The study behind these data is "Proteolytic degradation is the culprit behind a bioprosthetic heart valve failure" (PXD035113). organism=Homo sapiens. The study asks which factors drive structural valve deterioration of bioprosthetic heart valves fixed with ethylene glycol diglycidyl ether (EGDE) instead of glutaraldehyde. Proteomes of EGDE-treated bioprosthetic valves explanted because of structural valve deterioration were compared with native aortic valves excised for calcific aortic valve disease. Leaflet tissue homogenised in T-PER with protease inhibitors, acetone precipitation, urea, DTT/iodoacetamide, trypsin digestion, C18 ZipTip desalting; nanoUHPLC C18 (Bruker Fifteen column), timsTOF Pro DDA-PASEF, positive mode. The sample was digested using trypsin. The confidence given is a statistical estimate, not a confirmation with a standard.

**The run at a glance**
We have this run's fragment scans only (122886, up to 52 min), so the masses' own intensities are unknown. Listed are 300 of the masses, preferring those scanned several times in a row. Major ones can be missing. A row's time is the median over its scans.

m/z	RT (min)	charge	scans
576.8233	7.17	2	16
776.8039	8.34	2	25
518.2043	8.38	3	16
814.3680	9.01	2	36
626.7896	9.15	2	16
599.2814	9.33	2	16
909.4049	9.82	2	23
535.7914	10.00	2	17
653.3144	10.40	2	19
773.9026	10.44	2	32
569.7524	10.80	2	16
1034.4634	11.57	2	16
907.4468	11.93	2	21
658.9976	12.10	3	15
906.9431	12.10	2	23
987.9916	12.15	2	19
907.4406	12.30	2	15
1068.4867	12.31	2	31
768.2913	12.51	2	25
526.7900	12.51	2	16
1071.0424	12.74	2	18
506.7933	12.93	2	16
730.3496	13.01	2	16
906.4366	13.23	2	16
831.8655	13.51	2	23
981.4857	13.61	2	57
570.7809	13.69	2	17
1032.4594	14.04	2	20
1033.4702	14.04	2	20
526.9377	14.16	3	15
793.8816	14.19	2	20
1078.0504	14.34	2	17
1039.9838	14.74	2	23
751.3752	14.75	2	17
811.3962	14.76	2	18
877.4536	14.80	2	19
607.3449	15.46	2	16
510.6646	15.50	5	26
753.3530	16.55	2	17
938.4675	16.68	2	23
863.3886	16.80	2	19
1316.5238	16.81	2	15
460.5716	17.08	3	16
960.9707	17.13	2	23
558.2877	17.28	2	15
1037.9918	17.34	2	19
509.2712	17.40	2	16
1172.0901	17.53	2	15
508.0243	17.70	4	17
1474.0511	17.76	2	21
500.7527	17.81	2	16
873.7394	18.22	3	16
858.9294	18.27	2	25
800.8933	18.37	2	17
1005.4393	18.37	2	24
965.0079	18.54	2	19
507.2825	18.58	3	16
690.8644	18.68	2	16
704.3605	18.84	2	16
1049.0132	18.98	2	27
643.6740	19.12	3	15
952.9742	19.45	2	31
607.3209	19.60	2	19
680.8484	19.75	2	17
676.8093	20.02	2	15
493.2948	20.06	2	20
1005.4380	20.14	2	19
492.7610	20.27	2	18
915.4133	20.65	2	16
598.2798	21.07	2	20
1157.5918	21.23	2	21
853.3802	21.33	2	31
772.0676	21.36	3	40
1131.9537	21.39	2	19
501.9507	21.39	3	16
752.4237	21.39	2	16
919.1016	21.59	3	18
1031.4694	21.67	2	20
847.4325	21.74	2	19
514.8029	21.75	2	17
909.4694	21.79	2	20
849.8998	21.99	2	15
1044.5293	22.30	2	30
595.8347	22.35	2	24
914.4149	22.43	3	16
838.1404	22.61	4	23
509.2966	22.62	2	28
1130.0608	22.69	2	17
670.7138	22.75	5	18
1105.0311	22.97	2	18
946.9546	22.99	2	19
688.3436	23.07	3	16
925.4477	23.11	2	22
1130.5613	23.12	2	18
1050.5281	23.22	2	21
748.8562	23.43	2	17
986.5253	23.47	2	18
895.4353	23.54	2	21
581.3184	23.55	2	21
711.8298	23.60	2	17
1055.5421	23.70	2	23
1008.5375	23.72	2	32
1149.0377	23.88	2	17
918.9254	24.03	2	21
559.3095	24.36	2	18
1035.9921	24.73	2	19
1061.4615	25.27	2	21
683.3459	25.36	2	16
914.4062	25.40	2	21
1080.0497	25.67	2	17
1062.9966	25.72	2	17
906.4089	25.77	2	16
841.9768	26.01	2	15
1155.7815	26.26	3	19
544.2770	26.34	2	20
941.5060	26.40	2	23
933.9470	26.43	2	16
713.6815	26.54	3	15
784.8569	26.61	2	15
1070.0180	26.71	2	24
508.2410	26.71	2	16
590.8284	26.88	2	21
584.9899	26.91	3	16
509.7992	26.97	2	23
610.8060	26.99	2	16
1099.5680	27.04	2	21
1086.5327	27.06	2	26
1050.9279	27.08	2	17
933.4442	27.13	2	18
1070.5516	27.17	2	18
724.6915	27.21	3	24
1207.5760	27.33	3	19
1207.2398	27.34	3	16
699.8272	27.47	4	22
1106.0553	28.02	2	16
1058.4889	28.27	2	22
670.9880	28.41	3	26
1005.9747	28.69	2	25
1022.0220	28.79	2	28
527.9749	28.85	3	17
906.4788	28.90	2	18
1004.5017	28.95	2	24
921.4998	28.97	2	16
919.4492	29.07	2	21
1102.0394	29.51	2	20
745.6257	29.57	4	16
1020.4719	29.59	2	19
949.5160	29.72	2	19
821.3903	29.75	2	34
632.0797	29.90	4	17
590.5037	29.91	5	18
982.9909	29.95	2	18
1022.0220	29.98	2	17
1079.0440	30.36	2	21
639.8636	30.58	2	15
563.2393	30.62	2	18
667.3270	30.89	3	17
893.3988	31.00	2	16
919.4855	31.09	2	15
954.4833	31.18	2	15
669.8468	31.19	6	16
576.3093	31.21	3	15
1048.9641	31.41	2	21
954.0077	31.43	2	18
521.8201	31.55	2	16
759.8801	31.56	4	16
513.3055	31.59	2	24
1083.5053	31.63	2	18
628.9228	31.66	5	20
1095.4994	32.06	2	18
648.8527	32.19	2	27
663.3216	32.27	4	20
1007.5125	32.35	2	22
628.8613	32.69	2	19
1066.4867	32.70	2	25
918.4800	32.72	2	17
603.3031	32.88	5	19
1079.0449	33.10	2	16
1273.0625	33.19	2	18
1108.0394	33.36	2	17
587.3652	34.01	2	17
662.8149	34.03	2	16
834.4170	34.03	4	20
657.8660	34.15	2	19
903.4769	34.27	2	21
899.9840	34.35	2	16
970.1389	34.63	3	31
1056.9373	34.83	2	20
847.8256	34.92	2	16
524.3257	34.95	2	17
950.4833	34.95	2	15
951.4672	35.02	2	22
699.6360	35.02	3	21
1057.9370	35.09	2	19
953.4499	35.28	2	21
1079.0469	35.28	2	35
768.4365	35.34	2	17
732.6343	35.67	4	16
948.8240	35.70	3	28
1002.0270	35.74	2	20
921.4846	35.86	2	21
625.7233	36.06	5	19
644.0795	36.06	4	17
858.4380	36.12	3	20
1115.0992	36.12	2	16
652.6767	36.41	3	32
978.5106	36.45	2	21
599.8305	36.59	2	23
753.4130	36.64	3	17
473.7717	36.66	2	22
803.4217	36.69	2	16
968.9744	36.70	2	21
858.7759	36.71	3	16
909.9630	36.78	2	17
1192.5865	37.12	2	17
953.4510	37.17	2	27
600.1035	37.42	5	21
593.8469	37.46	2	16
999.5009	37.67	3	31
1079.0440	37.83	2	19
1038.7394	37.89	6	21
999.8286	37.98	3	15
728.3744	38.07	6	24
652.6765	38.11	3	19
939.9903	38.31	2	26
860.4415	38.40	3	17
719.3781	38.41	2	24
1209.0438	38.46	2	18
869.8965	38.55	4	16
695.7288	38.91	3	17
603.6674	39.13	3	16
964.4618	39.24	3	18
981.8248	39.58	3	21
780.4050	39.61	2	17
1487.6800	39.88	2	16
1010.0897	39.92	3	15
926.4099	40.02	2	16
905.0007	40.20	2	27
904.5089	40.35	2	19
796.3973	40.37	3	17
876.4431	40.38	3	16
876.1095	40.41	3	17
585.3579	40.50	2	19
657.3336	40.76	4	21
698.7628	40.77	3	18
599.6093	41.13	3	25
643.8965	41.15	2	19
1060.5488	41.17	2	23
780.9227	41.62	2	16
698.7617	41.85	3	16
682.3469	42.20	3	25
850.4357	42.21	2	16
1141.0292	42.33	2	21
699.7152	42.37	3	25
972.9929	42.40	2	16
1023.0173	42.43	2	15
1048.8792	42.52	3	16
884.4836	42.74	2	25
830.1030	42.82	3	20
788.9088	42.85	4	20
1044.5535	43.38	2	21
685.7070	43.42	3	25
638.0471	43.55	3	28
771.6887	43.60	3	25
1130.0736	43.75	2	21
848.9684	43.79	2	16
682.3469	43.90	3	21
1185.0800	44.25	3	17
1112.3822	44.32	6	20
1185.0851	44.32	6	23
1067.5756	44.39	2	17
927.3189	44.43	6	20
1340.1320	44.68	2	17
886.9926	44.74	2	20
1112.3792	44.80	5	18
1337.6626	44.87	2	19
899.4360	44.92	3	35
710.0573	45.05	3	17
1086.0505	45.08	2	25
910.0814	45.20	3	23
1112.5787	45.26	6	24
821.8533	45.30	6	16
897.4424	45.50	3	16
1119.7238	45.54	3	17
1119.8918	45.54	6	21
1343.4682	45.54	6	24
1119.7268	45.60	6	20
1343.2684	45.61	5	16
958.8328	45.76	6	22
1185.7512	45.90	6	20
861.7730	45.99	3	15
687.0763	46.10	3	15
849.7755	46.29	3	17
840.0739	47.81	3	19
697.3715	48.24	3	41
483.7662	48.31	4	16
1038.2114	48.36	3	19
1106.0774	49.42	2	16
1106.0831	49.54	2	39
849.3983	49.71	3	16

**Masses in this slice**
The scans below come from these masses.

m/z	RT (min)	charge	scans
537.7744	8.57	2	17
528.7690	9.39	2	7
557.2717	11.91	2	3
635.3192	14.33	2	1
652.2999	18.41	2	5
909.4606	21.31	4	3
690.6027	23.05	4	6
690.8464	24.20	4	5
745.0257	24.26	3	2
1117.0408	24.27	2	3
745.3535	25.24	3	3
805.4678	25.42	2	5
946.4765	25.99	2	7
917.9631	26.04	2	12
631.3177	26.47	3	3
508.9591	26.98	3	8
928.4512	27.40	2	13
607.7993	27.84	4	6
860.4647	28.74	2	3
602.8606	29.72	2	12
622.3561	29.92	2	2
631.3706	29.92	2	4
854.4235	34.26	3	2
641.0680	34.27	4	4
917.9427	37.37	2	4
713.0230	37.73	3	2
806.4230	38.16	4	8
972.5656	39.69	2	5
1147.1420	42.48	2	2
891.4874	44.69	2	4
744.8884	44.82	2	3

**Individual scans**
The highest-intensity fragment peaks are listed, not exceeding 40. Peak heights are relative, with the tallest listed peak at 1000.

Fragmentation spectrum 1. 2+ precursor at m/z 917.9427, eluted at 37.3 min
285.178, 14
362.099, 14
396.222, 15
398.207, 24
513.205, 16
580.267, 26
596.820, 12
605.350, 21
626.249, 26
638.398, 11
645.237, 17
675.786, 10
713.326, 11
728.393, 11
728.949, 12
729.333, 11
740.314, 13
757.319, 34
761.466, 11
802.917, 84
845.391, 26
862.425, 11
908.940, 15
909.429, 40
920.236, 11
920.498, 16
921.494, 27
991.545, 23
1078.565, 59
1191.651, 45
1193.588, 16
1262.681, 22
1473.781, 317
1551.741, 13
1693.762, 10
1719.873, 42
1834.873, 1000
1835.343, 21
Annotation: y5 at 605.350, y8 at 920.498, y9 at 991.545, y10 at 1078.565, y11 at 1191.651, y12 at 1262.681, y14 at 1473.781, y15^2 at 802.917, y16 at 1719.873, b3 at 362.099, b7 at 757.319, b15 at 1551.741, y14-H2O^2 at 728.393, p-H2O^2 at 908.940, p-NH3^2 at 909.429, p at 1834.873, int(PNAL) at 396.222
Ranked matches:
#1 DDMPNALSALSDLHAHK	99%

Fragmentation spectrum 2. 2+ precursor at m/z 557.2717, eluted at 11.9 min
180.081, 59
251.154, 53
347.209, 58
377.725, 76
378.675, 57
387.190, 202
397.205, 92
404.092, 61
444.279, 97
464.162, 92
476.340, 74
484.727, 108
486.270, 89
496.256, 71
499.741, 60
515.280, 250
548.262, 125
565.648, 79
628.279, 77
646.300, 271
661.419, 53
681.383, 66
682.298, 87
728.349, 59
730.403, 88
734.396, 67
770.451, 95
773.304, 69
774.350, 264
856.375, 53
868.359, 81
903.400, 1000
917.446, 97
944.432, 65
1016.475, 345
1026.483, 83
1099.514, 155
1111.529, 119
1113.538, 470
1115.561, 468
Annotation: y4 at 486.270, y5 at 646.300, y6 at 774.350, y7 at 903.400, y8 at 1016.475, b5 at 628.279, y6-H2O^2 at 378.675, y8-H2O^2 at 499.741, p-H2O^2 at 548.262, p at 1113.538
Ranked matches:
#1 PLEQC[Carbamidomethyl]VPDR	99%

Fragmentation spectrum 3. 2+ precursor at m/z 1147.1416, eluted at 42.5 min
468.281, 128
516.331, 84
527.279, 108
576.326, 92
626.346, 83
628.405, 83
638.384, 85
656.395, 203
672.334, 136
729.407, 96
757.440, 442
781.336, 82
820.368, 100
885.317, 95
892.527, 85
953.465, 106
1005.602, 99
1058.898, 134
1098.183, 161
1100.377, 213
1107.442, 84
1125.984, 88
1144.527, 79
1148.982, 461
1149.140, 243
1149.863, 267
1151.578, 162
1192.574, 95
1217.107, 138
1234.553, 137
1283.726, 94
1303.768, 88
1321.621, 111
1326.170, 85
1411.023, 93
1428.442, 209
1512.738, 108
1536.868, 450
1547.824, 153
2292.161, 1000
Annotation: y5 at 628.405, y7 at 892.527, y13 at 1536.868, b7 at 656.395, b8 at 757.440, b5-H2O at 468.281, b7-H2O at 638.384
Ranked matches:
#1 SIVVSGLTPGVEYVYTIQVLR	55%

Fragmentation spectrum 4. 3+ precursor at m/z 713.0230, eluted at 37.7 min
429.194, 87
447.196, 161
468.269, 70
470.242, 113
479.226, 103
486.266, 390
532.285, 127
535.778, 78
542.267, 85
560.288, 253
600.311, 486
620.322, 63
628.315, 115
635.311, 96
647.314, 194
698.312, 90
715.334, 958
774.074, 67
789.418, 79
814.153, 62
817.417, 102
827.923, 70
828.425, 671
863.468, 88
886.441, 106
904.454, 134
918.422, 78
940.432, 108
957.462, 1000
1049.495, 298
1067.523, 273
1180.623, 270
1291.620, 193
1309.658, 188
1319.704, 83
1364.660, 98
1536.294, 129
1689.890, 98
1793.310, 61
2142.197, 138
Annotation: y5 at 486.266, y6 at 600.311, y7 at 715.334, y8 at 828.425, y9 at 957.462, y9^2 at 479.226, y10^2 at 535.778, b6 at 447.196, b7 at 560.288, b8 at 647.314, b10 at 817.417, b11 at 904.454, b12 at 1067.523, b13 at 1180.623, b14 at 1309.658, y7-NH3 at 698.312, y9-NH3 at 940.432, b6-H2O at 429.194, b7-H2O at 542.267, b11-H2O at 886.441, b12-H2O at 1049.495, b14-H2O at 1291.620, a7 at 532.285
Ranked matches:
#1 GGGAGFISGLSYLELDNPAGNK	99%

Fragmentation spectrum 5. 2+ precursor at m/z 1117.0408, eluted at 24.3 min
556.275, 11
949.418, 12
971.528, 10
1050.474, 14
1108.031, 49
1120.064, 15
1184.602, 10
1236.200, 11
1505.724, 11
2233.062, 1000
Annotation: y8 at 949.418, y9 at 1050.474, b5 at 556.275, p-H2O^2 at 1108.031, p at 2233.062
Ranked matches:
#1 ELNQAGQETLVTGWGYHSSR	60%

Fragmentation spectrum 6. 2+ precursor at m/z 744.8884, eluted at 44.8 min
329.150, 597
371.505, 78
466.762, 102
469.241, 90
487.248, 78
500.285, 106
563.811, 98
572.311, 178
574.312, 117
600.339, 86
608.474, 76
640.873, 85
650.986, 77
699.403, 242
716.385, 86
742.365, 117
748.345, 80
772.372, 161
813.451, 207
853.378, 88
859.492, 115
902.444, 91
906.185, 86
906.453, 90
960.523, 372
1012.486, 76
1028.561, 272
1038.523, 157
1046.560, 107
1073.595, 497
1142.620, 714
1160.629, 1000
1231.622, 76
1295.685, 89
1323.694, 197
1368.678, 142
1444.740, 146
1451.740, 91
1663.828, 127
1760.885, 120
Annotation: y2 at 329.150, b5 at 487.248, b6 at 600.339, b7 at 699.403, b8 at 813.451, b9 at 960.523, b10 at 1073.595, b11 at 1160.629, b12 at 1323.694, y6-H2O at 772.372, b5-H2O at 469.241, b11-H2O at 1142.620, b11-NH3^2 at 572.311
Ranked matches:
#1 KAGTELVNFLSYF	99%

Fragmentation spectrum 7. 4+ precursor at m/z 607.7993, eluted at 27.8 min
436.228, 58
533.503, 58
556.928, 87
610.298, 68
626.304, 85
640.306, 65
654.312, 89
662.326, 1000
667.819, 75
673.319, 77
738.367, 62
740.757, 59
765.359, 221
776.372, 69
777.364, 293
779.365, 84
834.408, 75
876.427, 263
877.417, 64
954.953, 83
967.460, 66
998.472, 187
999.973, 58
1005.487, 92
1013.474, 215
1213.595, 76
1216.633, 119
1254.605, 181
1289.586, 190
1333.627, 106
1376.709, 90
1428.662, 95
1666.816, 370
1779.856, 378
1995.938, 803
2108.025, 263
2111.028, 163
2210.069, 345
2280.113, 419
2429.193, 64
Annotation: y3 at 436.228, y5 at 662.326, y6 at 777.364, y7 at 876.427, y8 at 1013.474, y12^2 at 765.359, y14 at 1779.856, y15^2 at 954.953, y16 at 1995.938, y16^2 at 998.472, y18 at 2210.069
Ranked matches:
#1 FATLSELHC[Carbamidomethyl]DKLHVDPENFR	99%

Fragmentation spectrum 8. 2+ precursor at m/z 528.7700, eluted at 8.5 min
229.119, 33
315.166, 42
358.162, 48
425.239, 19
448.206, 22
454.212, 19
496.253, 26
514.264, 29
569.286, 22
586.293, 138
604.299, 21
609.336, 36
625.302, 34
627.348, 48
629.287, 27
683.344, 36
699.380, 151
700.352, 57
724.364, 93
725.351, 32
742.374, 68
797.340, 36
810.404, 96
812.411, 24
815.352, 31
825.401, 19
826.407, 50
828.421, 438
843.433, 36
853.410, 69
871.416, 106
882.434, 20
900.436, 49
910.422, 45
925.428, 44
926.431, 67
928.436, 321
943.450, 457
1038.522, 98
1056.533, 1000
Annotation: no assignments
Ranked matches: no confident match

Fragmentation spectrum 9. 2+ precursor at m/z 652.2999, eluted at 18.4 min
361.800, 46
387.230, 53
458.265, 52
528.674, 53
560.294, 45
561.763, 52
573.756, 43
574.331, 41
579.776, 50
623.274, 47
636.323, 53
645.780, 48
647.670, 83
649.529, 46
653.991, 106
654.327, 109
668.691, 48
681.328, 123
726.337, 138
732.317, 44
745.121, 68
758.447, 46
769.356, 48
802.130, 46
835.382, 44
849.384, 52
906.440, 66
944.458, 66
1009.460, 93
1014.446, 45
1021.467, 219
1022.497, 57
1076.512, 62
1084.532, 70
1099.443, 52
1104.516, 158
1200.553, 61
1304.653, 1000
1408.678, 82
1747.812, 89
Annotation: y5 at 623.274, y8 at 1009.460, b5 at 681.328, b7 at 906.440, b8 at 1021.467, b9^2 at 561.763, b9-H2O at 1104.516
Ranked matches:
#1 FFTREPQDTY	99%

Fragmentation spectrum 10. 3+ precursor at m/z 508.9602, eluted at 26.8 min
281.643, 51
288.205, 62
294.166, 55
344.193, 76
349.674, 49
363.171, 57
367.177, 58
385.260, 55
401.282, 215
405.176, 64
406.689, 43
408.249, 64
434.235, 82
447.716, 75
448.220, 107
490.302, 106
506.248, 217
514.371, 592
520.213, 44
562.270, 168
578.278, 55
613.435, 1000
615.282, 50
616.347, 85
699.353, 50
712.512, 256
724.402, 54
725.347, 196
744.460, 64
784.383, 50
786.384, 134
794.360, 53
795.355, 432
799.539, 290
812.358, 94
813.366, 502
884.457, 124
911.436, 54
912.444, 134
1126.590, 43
Annotation: y2 at 288.205, y3 at 401.282, y4 at 514.371, y5 at 613.435, y6 at 712.512, y7 at 799.539, y10^2 at 616.347, b2 at 294.166, b6 at 813.366, b7 at 912.444, b8^2 at 506.248, b6-H2O at 795.355, b7-H2O^2 at 447.716
Ranked matches:
#1 RHPD[Carbamidomethyl]YSVVLLLR	55%
#2 [Carbamidomethyl]-RHPDYSVVLLLR	5%
#3 RH[Carbamidomethyl]PDYSVVLLLR	5%
Positional isomers that this scan does not fully resolve.

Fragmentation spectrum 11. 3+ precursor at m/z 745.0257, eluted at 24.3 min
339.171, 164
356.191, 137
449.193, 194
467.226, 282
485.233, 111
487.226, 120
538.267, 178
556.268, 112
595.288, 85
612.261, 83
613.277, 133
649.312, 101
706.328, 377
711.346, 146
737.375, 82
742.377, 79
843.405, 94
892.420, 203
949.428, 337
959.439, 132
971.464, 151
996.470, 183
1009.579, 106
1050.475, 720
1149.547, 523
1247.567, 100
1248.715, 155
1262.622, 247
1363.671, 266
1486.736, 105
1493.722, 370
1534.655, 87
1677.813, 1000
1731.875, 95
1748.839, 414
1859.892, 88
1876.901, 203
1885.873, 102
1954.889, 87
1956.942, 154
Annotation: y5 at 649.312, y6 at 706.328, y7 at 892.420, y8 at 949.428, y9 at 1050.475, y10 at 1149.547, y11 at 1262.622, y12 at 1363.671, y15 at 1677.813, y16 at 1748.839, y17 at 1876.901, b4 at 485.233, b5 at 556.268, y17-NH3 at 1859.892, b3-H2O at 339.171, b4-H2O at 467.226, b5-H2O at 538.267, b6-H2O at 595.288, b18-NH3 at 1954.889, int(LNQ) at 356.191
Ranked matches:
#1 ELNQAGQETLVTGWGYHSSR	99%

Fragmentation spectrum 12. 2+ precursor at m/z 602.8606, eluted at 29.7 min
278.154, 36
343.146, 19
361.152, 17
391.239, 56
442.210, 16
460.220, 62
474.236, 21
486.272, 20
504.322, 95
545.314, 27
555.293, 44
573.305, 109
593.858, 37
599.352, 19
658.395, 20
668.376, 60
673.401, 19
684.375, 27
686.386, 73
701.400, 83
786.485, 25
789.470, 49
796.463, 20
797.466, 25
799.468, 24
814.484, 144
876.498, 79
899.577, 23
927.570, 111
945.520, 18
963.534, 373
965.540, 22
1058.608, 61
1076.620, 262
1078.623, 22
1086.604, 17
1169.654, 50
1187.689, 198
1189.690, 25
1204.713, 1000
Annotation: y2 at 278.154, y3 at 391.239, y4 at 504.322, y6 at 789.470, y7 at 876.498, y8 at 963.534, y9 at 1076.620, b6 at 701.400, b7 at 814.484, b8 at 927.570, b9 at 1058.608, y8-H2O at 945.520, b6-NH3 at 684.375, a6 at 673.401, a7 at 786.485, a8 at 899.577, p-H2O^2 at 593.858, p at 1204.713, int(SSW) at 361.152, int(SSWV) at 460.220, int(LSSW) at 474.236, int(SWVL) at 486.272
Ranked matches:
#1 KLSSWVLLMK	99%

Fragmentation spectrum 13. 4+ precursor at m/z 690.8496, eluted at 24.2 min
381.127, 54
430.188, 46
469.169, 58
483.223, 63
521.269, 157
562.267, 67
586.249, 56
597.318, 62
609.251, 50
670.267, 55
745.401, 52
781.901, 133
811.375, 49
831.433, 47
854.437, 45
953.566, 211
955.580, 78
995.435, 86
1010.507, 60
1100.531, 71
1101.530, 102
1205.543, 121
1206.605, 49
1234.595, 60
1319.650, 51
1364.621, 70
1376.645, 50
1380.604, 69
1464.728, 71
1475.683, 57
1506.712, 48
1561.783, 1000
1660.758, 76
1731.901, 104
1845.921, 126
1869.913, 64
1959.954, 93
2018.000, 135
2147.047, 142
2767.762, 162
Annotation: y8 at 953.566, y12 at 1464.728, y13 at 1561.783, y13^3 at 521.269, y15 at 1731.901, y16 at 1845.921, y18 at 2018.000, y19 at 2147.047, b11 at 1100.531, b6-NH3 at 597.318, int(PMQHN[Deamidated]) at 609.251
Ranked matches:
#1 SLLSNVEGDNAVPMQHN[Deamidated]NRPTQPLK	65%
#2 SLLSNVEGDNAVPMQ[Deamidated]HNNRPTQPLK	10%
#3 SLLSNVEGDNAVPMQHNN[Deamidated]RPTQPLK	5%
Positional isomers that this scan does not fully resolve.

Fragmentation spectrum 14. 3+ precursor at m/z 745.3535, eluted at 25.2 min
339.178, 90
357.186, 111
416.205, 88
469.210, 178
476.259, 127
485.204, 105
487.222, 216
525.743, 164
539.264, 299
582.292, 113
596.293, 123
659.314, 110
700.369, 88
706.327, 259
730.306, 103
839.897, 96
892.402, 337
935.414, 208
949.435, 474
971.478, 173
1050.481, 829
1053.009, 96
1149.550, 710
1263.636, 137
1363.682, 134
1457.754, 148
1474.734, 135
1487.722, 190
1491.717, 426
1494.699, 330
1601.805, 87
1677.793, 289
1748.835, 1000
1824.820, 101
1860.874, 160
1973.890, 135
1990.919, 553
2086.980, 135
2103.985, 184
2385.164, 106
Compared with scan 11, the neutral mass is about 0.98 Da heavier. Recurring here: scan 11's y6, y7, y8, y9, y10 and y12.
Annotation: y6 at 706.327, y7 at 892.402, y8 at 949.435, y9 at 1050.481, y9^2 at 525.743, y10 at 1149.550, y12 at 1363.682, y15^2 at 839.897, y19^2 at 1053.009, b16 at 1748.835, y17-NH3 at 1860.874
Ranked matches:
#1 ELNQAGQ[Deamidated]ETLVTGWGYHSSR	65%
#2 ELN[Deamidated]QAGQETLVTGWGYHSSR	10%
Positional isomers that this scan does not fully resolve.

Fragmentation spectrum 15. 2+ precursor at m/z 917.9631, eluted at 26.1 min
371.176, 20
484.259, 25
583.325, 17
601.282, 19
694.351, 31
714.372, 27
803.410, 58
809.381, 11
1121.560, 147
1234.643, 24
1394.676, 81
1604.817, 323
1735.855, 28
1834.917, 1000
Annotation: y6 at 694.351, y7 at 809.381, y10 at 1121.560, y11 at 1234.643, y12 at 1394.676, y14 at 1604.817, y15 at 1735.855, b5 at 601.282, b6 at 714.372, p at 1834.917, int(PIC[Carbamidomethyl]) at 371.176, int(PIC[Carbamidomethyl]L) at 484.259
Ranked matches:
#1 VMPIC[Carbamidomethyl]LPSKDYAEVGR	90%

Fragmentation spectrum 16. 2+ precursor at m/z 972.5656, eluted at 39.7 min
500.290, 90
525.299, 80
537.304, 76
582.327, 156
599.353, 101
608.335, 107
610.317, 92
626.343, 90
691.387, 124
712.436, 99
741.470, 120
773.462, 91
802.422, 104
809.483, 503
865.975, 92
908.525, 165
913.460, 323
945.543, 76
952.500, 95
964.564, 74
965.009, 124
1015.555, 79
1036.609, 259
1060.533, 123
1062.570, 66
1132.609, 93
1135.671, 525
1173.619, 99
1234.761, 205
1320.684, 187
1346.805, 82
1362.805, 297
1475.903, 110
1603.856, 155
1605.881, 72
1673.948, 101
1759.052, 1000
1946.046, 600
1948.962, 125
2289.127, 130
Annotation: y4 at 500.290, y5 at 599.353, y6 at 712.436, y7 at 809.483, y9 at 1036.609, y10 at 1135.671, y11 at 1234.761, y12 at 1362.805, y13 at 1475.903, y16 at 1759.052, b6 at 582.327, b9 at 908.525
Ranked matches:
#1 GQPSVLQVVNLPIVERPV	99%

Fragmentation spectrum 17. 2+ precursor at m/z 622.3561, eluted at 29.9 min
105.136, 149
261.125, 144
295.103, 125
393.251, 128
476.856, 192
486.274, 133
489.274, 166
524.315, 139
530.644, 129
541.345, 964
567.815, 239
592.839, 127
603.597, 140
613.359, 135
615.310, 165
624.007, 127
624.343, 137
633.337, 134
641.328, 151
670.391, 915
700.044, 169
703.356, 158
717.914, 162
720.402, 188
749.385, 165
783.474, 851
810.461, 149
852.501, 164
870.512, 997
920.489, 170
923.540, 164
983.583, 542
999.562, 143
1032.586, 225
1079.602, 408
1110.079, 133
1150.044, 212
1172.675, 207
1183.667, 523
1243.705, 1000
Annotation: y5 at 541.345, y6 at 670.391, y7 at 783.474, y8 at 870.512, y9 at 983.583, b2 at 261.125, b6 at 703.356, y5-NH3 at 524.315, y8-H2O at 852.501, p-H2O^2 at 613.359, p at 1243.705
Ranked matches:
#1 YPLSIEPIGVR	99%

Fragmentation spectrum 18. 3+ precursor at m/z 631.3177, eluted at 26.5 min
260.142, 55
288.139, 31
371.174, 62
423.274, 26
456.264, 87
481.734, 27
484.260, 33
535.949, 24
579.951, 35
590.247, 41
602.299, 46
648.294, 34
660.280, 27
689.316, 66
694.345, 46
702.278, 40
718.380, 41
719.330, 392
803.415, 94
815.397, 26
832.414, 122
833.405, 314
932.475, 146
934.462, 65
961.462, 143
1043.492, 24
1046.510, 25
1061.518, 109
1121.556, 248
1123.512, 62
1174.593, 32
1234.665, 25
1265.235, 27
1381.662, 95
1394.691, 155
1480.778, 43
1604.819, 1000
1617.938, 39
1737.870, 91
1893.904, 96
Annotation: y6 at 694.345, y10 at 1121.556, y11 at 1234.665, y12 at 1394.691, y14 at 1604.819, b2 at 288.139, y12-NH3^2 at 689.316, a2 at 260.142, int(PIC[Carbamidomethyl]) at 371.174, int(PIC[Carbamidomethyl]L) at 484.260
Ranked matches:
#1 [Carbamidomethyl]-VMPIC[Carbamidomethyl]LPSKDYAEVGR	20%
#2 VM[Carbamidomethyl]PIC[Carbamidomethyl]LPSKDYAEVGR	10%
Positional isomers that this scan does not fully resolve.

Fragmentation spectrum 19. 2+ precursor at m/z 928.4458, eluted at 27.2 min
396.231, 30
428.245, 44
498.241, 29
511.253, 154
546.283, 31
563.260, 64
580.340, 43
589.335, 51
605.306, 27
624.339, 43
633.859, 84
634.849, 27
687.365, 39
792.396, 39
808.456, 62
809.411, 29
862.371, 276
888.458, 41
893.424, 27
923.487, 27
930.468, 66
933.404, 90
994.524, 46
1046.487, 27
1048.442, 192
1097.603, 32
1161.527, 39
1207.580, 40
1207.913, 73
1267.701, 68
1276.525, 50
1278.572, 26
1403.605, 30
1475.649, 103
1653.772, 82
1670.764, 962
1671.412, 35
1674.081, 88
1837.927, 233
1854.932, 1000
Annotation: y4 at 563.260, y7 at 862.371, y8 at 933.404, y9 at 1048.442, y10 at 1161.527, y11 at 1276.525, y13 at 1475.649, b6 at 580.340, b8 at 808.456, b9 at 923.487, b10 at 994.524, y15-H2O at 1653.772, int(PVAQD) at 511.253, int(PVAQDL) at 624.339
Ranked matches:
#1 AIPVAQDLN[Deamidated]APSDWDSR	90%

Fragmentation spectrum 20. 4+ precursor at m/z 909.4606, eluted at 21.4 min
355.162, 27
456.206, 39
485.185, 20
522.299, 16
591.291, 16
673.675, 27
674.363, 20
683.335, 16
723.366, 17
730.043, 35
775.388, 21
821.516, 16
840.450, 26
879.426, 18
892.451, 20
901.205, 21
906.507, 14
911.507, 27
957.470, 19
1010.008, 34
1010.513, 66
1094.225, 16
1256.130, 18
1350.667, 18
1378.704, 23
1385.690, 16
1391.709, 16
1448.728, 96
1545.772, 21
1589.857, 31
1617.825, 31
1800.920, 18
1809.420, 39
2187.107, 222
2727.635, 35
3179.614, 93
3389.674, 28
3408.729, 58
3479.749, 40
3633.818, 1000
Annotation: no assignments
Ranked matches: not identified

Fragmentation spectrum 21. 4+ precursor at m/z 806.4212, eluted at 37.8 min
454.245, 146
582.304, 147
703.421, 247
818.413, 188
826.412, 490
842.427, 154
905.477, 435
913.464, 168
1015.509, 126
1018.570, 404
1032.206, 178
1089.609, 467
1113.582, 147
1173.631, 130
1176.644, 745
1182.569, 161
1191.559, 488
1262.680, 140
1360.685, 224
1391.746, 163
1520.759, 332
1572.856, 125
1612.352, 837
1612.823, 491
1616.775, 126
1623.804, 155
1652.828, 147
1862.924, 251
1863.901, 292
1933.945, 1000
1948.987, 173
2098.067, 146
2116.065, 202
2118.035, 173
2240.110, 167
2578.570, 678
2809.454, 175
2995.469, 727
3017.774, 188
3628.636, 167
Annotation: no assignments
Ranked matches: no confident match

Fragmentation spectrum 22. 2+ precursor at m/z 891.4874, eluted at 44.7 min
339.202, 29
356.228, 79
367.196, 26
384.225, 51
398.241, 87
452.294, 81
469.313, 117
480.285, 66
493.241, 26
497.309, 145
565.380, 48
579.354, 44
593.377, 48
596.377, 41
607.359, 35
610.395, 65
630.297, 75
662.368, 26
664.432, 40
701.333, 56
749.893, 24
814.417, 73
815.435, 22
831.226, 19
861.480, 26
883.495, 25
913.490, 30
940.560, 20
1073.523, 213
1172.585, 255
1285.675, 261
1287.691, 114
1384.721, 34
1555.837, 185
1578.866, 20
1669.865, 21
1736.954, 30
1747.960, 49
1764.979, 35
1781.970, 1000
Annotation: y11 at 1172.585, y12 at 1285.675, y15 at 1555.837, b5 at 497.309, b6 at 610.395, y5-H2O at 596.377, b5-NH3 at 480.285, b6-NH3 at 593.377, a5 at 469.313, p at 1781.970, int(IQAA) at 384.225
Ranked matches:
#1 IIQAAINSDGGQPEIKK	60%

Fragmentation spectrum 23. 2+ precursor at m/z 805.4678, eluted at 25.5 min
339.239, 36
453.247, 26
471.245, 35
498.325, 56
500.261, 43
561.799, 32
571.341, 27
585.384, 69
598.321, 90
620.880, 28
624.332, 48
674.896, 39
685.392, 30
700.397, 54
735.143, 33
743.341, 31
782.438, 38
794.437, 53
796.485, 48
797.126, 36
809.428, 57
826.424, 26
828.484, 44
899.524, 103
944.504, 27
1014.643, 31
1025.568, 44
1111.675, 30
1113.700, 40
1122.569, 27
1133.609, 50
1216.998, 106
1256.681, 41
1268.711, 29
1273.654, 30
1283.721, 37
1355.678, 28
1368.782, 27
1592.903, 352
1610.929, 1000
Annotation: y6 at 700.397, y7 at 828.484, y8 at 899.524, y10 at 1111.675, y12 at 1368.782, b5 at 598.321, b7 at 782.438, b9 at 1025.568, b12^2 at 674.896
Ranked matches:
#1 QLEQVIAKDLLPSR	99%

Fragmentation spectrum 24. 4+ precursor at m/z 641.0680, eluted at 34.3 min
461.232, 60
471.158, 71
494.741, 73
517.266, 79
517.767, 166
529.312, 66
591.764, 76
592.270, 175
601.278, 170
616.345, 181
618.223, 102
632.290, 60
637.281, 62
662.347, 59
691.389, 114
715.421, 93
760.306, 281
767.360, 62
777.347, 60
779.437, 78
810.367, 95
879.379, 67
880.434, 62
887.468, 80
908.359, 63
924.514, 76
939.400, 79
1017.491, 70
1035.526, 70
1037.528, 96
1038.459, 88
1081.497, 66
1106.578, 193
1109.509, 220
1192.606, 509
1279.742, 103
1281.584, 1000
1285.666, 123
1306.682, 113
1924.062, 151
Annotation: y4 at 529.312, y5 at 616.345, y6 at 715.421, y8 at 887.468, y9^2 at 517.767, y11 at 1192.606, b9 at 1038.459, b10 at 1109.509, y9-NH3 at 1017.491
Ranked matches:
#1 VANILHDDC[Carbamidomethyl]AFLSAFGDVSKPER	90%

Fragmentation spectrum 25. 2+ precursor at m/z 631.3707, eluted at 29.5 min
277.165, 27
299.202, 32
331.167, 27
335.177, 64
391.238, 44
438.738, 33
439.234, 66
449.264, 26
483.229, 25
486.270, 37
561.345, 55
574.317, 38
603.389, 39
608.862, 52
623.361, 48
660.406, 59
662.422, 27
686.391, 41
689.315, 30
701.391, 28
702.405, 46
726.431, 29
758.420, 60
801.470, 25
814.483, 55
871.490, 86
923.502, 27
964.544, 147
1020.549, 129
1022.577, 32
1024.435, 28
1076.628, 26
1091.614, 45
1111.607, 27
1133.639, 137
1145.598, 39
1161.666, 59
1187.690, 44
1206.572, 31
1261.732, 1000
Against scan 12, the neutral mass is about 57.02 Da heavier. Recurring here: scan 12's b6 and b7. Shifted by that mass: scan 12's y2 to 335.177, y4 to 561.345, y8 to 1020.549, y9 to 1133.639.
Annotation: y2 at 335.177, y4 at 561.345, y5 at 660.406, y8 at 1020.549, y9 at 1133.639, b6 at 701.391, b7 at 814.483, p at 1261.732
Ranked matches:
#1 KLSSWVLLM[Carbamidomethyl]K	70%

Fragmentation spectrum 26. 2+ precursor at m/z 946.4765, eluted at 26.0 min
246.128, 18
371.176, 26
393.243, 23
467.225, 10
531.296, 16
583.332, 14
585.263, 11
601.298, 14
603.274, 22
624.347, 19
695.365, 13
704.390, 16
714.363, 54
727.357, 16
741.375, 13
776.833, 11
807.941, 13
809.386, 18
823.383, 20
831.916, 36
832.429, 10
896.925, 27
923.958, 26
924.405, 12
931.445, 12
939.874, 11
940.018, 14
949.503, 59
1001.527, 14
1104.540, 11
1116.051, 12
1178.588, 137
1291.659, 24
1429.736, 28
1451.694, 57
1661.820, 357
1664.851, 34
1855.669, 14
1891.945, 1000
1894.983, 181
Annotation: y5 at 531.296, y7 at 809.386, y10 at 1178.588, y11 at 1291.659, y12 at 1451.694, y14 at 1661.820, y15^2 at 896.925, b6 at 714.363, p at 1891.945, int(PIC[Carbamidomethyl]) at 371.176
Ranked matches:
#1 VMPIC[Carbamidomethyl]LPSK[Carbamidomethyl]DYAEVGR	35%

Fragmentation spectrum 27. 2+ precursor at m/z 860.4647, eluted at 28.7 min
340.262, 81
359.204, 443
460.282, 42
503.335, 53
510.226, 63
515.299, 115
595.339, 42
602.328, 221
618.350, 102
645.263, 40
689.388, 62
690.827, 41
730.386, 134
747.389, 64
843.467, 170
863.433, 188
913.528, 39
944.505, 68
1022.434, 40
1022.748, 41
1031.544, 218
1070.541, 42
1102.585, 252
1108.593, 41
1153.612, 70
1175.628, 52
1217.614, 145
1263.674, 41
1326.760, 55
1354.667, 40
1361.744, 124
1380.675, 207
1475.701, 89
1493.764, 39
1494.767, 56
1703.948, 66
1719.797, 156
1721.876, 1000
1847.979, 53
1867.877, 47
Annotation: y3 at 359.204, y5 at 515.299, y6 at 602.328, y14 at 1493.764, y14^2 at 747.389, b13 at 1361.744, y14 isotope at 1494.767
Ranked matches:
#1 LLMYKAS[Dehydrated]SLESGVPSR	15%
#2 LLMYKASS[Dehydrated]LESGVPSR	15%
#3 LLMYKASSLE[Dehydrated]SGVPSR	10%
Positional isomers that this scan does not fully resolve.

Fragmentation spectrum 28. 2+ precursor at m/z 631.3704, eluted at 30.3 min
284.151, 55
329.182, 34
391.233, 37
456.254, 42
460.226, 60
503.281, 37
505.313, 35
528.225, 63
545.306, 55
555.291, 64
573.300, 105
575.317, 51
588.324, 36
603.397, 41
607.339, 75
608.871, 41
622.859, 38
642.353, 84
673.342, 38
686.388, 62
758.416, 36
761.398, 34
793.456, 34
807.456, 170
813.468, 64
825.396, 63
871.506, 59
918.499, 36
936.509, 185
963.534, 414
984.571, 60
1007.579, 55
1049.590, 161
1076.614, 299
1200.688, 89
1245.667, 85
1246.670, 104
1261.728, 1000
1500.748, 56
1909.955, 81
Against scan 12, the neutral mass is about 57.02 Da heavier. The peaks in common include scan 12's y3, y8 and y9. Shifted by that mass: that scan's b6 to 758.416, b7 to 871.506, b8 to 984.571.
Annotation: y3 at 391.233, y5 at 603.397, y8 at 963.534, y9 at 1076.614, b6 at 758.416, b7 at 871.506, b8 at 984.571, b4-NH3 at 456.254, p-NH3^2 at 622.859, p at 1261.728
Ranked matches:
#1 K[Carbamidomethyl]LSSWVLLMK	50%
#2 [Carbamidomethyl]-KLSSWVLLMK	40%
Positional isomers that this scan does not fully resolve.

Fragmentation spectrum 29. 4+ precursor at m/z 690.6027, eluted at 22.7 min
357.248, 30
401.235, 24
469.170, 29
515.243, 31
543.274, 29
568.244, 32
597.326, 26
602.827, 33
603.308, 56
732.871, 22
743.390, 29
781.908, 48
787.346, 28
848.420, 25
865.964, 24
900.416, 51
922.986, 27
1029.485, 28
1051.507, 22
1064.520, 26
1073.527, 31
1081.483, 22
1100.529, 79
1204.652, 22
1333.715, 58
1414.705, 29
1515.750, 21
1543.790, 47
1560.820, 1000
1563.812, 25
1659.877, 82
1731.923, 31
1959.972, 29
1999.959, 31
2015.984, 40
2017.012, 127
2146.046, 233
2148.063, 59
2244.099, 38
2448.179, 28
Annotation: y3 at 357.248, y10 at 1204.652, y10^2 at 602.827, y13 at 1560.820, y14 at 1659.877, y15^2 at 865.964, y16^2 at 922.986, y17 at 1959.972, y18 at 2017.012, y19 at 2146.046, y19^2 at 1073.527, b4 at 401.235, b7 at 743.390, b10 at 1029.485, b11 at 1100.529, y13-NH3 at 1543.790, y18-NH3 at 1999.959, y19-H2O^2 at 1064.520, b6-NH3 at 597.326
Ranked matches:
#1 SLLSNVEGDNAVPMQHNNRPTQPLK	90%

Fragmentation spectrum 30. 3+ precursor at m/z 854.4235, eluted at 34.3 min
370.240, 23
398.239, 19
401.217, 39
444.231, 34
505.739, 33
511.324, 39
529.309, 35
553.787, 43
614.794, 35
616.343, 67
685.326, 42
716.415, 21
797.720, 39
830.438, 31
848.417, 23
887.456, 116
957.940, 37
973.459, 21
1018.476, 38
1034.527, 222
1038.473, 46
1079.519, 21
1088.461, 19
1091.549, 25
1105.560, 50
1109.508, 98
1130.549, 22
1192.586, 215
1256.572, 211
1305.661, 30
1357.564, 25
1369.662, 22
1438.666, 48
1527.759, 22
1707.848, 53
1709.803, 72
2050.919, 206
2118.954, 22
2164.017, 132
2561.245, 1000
Same neutral mass as scan 24, at another charge and at about the same time. Recurring here: scan 24's b9, b10, y4, y5, y8 and y11.
Annotation: y3 at 401.217, y4 at 529.309, y5 at 616.343, y7 at 830.438, y8 at 887.456, y8^2 at 444.231, y9 at 1034.527, y10 at 1105.560, y11 at 1192.586, y12 at 1305.661, y18 at 2050.919, y19 at 2164.017, y21^3 at 797.720, b4 at 398.239, b5 at 511.324, b9 at 1038.473, b10 at 1109.508, b11 at 1256.572, b12 at 1369.662, b12^2 at 685.326, b18^2 at 973.459, y20-NH3^2 at 1130.549, b13-H2O at 1438.666, p-H2O^3 at 848.417, p at 2561.245
Ranked matches:
#1 VANILHDDC[Carbamidomethyl]AFLSAFGDVSKPER	99%

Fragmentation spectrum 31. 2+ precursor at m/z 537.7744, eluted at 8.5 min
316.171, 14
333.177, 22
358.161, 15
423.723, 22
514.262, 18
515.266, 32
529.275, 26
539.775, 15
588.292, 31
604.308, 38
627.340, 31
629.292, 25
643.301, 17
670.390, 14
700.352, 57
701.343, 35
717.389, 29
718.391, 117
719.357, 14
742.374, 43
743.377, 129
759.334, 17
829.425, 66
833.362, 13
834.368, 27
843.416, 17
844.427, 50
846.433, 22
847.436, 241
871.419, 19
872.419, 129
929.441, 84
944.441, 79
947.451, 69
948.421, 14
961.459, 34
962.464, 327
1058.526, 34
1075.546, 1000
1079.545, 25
Annotation: y3 at 333.177, y5 at 604.308, y6 at 717.389, y7 at 846.433, y7^2 at 423.723, y8 at 961.459, b3 at 358.161, b6 at 742.374, b7 at 871.419, y8-NH3 at 944.441, a7 at 843.416
Ranked matches:
#1 LDELRDEGK	90%

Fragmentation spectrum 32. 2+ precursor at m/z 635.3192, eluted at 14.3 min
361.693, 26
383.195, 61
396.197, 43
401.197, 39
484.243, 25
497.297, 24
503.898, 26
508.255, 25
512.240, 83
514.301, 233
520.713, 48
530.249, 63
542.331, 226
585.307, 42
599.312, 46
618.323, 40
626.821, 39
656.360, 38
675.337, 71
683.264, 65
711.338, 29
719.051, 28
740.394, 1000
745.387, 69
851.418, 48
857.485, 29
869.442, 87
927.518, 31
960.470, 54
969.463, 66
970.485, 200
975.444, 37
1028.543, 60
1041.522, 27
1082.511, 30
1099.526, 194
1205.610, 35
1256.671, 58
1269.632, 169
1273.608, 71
Annotation: y4 at 514.301, y6 at 740.394, y7 at 869.442, y8 at 970.485, y9 at 1099.526, b4 at 401.197, b5 at 530.249, y6-H2O^2 at 361.693, y7-H2O at 851.418, y9-NH3 at 1082.511, b4-H2O at 383.195, b5-H2O at 512.240, p at 1269.632
Ranked matches:
#1 AVETEPEPELR	99%

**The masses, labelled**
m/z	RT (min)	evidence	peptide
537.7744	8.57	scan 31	LDELRDEGK
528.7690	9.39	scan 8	not assigned
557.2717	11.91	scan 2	PLEQC[Carbamidomethyl]VPDR
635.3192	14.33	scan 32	AVETEPEPELR
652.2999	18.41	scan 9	FFTREPQDTY
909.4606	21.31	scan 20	not assigned
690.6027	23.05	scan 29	SLLSNVEGDNAVPMQHNNRPTQPLK
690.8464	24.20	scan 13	SLLSNVEGDNAVPMQHN[Deamidated]NRPTQPLK (uncertain)
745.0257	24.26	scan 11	ELNQAGQETLVTGWGYHSSR
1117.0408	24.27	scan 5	ELNQAGQETLVTGWGYHSSR (uncertain)
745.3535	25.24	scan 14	ELNQAGQ[Deamidated]ETLVTGWGYHSSR (uncertain)
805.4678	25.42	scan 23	QLEQVIAKDLLPSR
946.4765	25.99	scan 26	VMPIC[Carbamidomethyl]LPSK[Carbamidomethyl]DYAEVGR (only a guess)
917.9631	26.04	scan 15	VMPIC[Carbamidomethyl]LPSKDYAEVGR
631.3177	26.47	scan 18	[Carbamidomethyl]-VMPIC[Carbamidomethyl]LPSKDYAEVGR (only a guess)
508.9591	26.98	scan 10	RHPD[Carbamidomethyl]YSVVLLLR (uncertain)
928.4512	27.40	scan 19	AIPVAQDLN[Deamidated]APSDWDSR
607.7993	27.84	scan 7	FATLSELHC[Carbamidomethyl]DKLHVDPENFR
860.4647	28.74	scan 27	LLMYKAS[Dehydrated]SLESGVPSR (only a guess)
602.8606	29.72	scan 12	KLSSWVLLMK
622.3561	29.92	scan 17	YPLSIEPIGVR
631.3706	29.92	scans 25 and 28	KLSSWVLLM[Carbamidomethyl]K (uncertain)
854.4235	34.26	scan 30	VANILHDDC[Carbamidomethyl]AFLSAFGDVSKPER
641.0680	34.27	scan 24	VANILHDDC[Carbamidomethyl]AFLSAFGDVSKPER
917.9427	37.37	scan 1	DDMPNALSALSDLHAHK
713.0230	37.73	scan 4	GGGAGFISGLSYLELDNPAGNK
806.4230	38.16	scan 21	not assigned
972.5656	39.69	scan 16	GQPSVLQVVNLPIVERPV
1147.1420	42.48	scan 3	SIVVSGLTPGVEYVYTIQVLR (uncertain)
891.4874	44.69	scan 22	IIQAAINSDGGQPEIKK (uncertain)
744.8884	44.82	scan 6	KAGTELVNFLSYF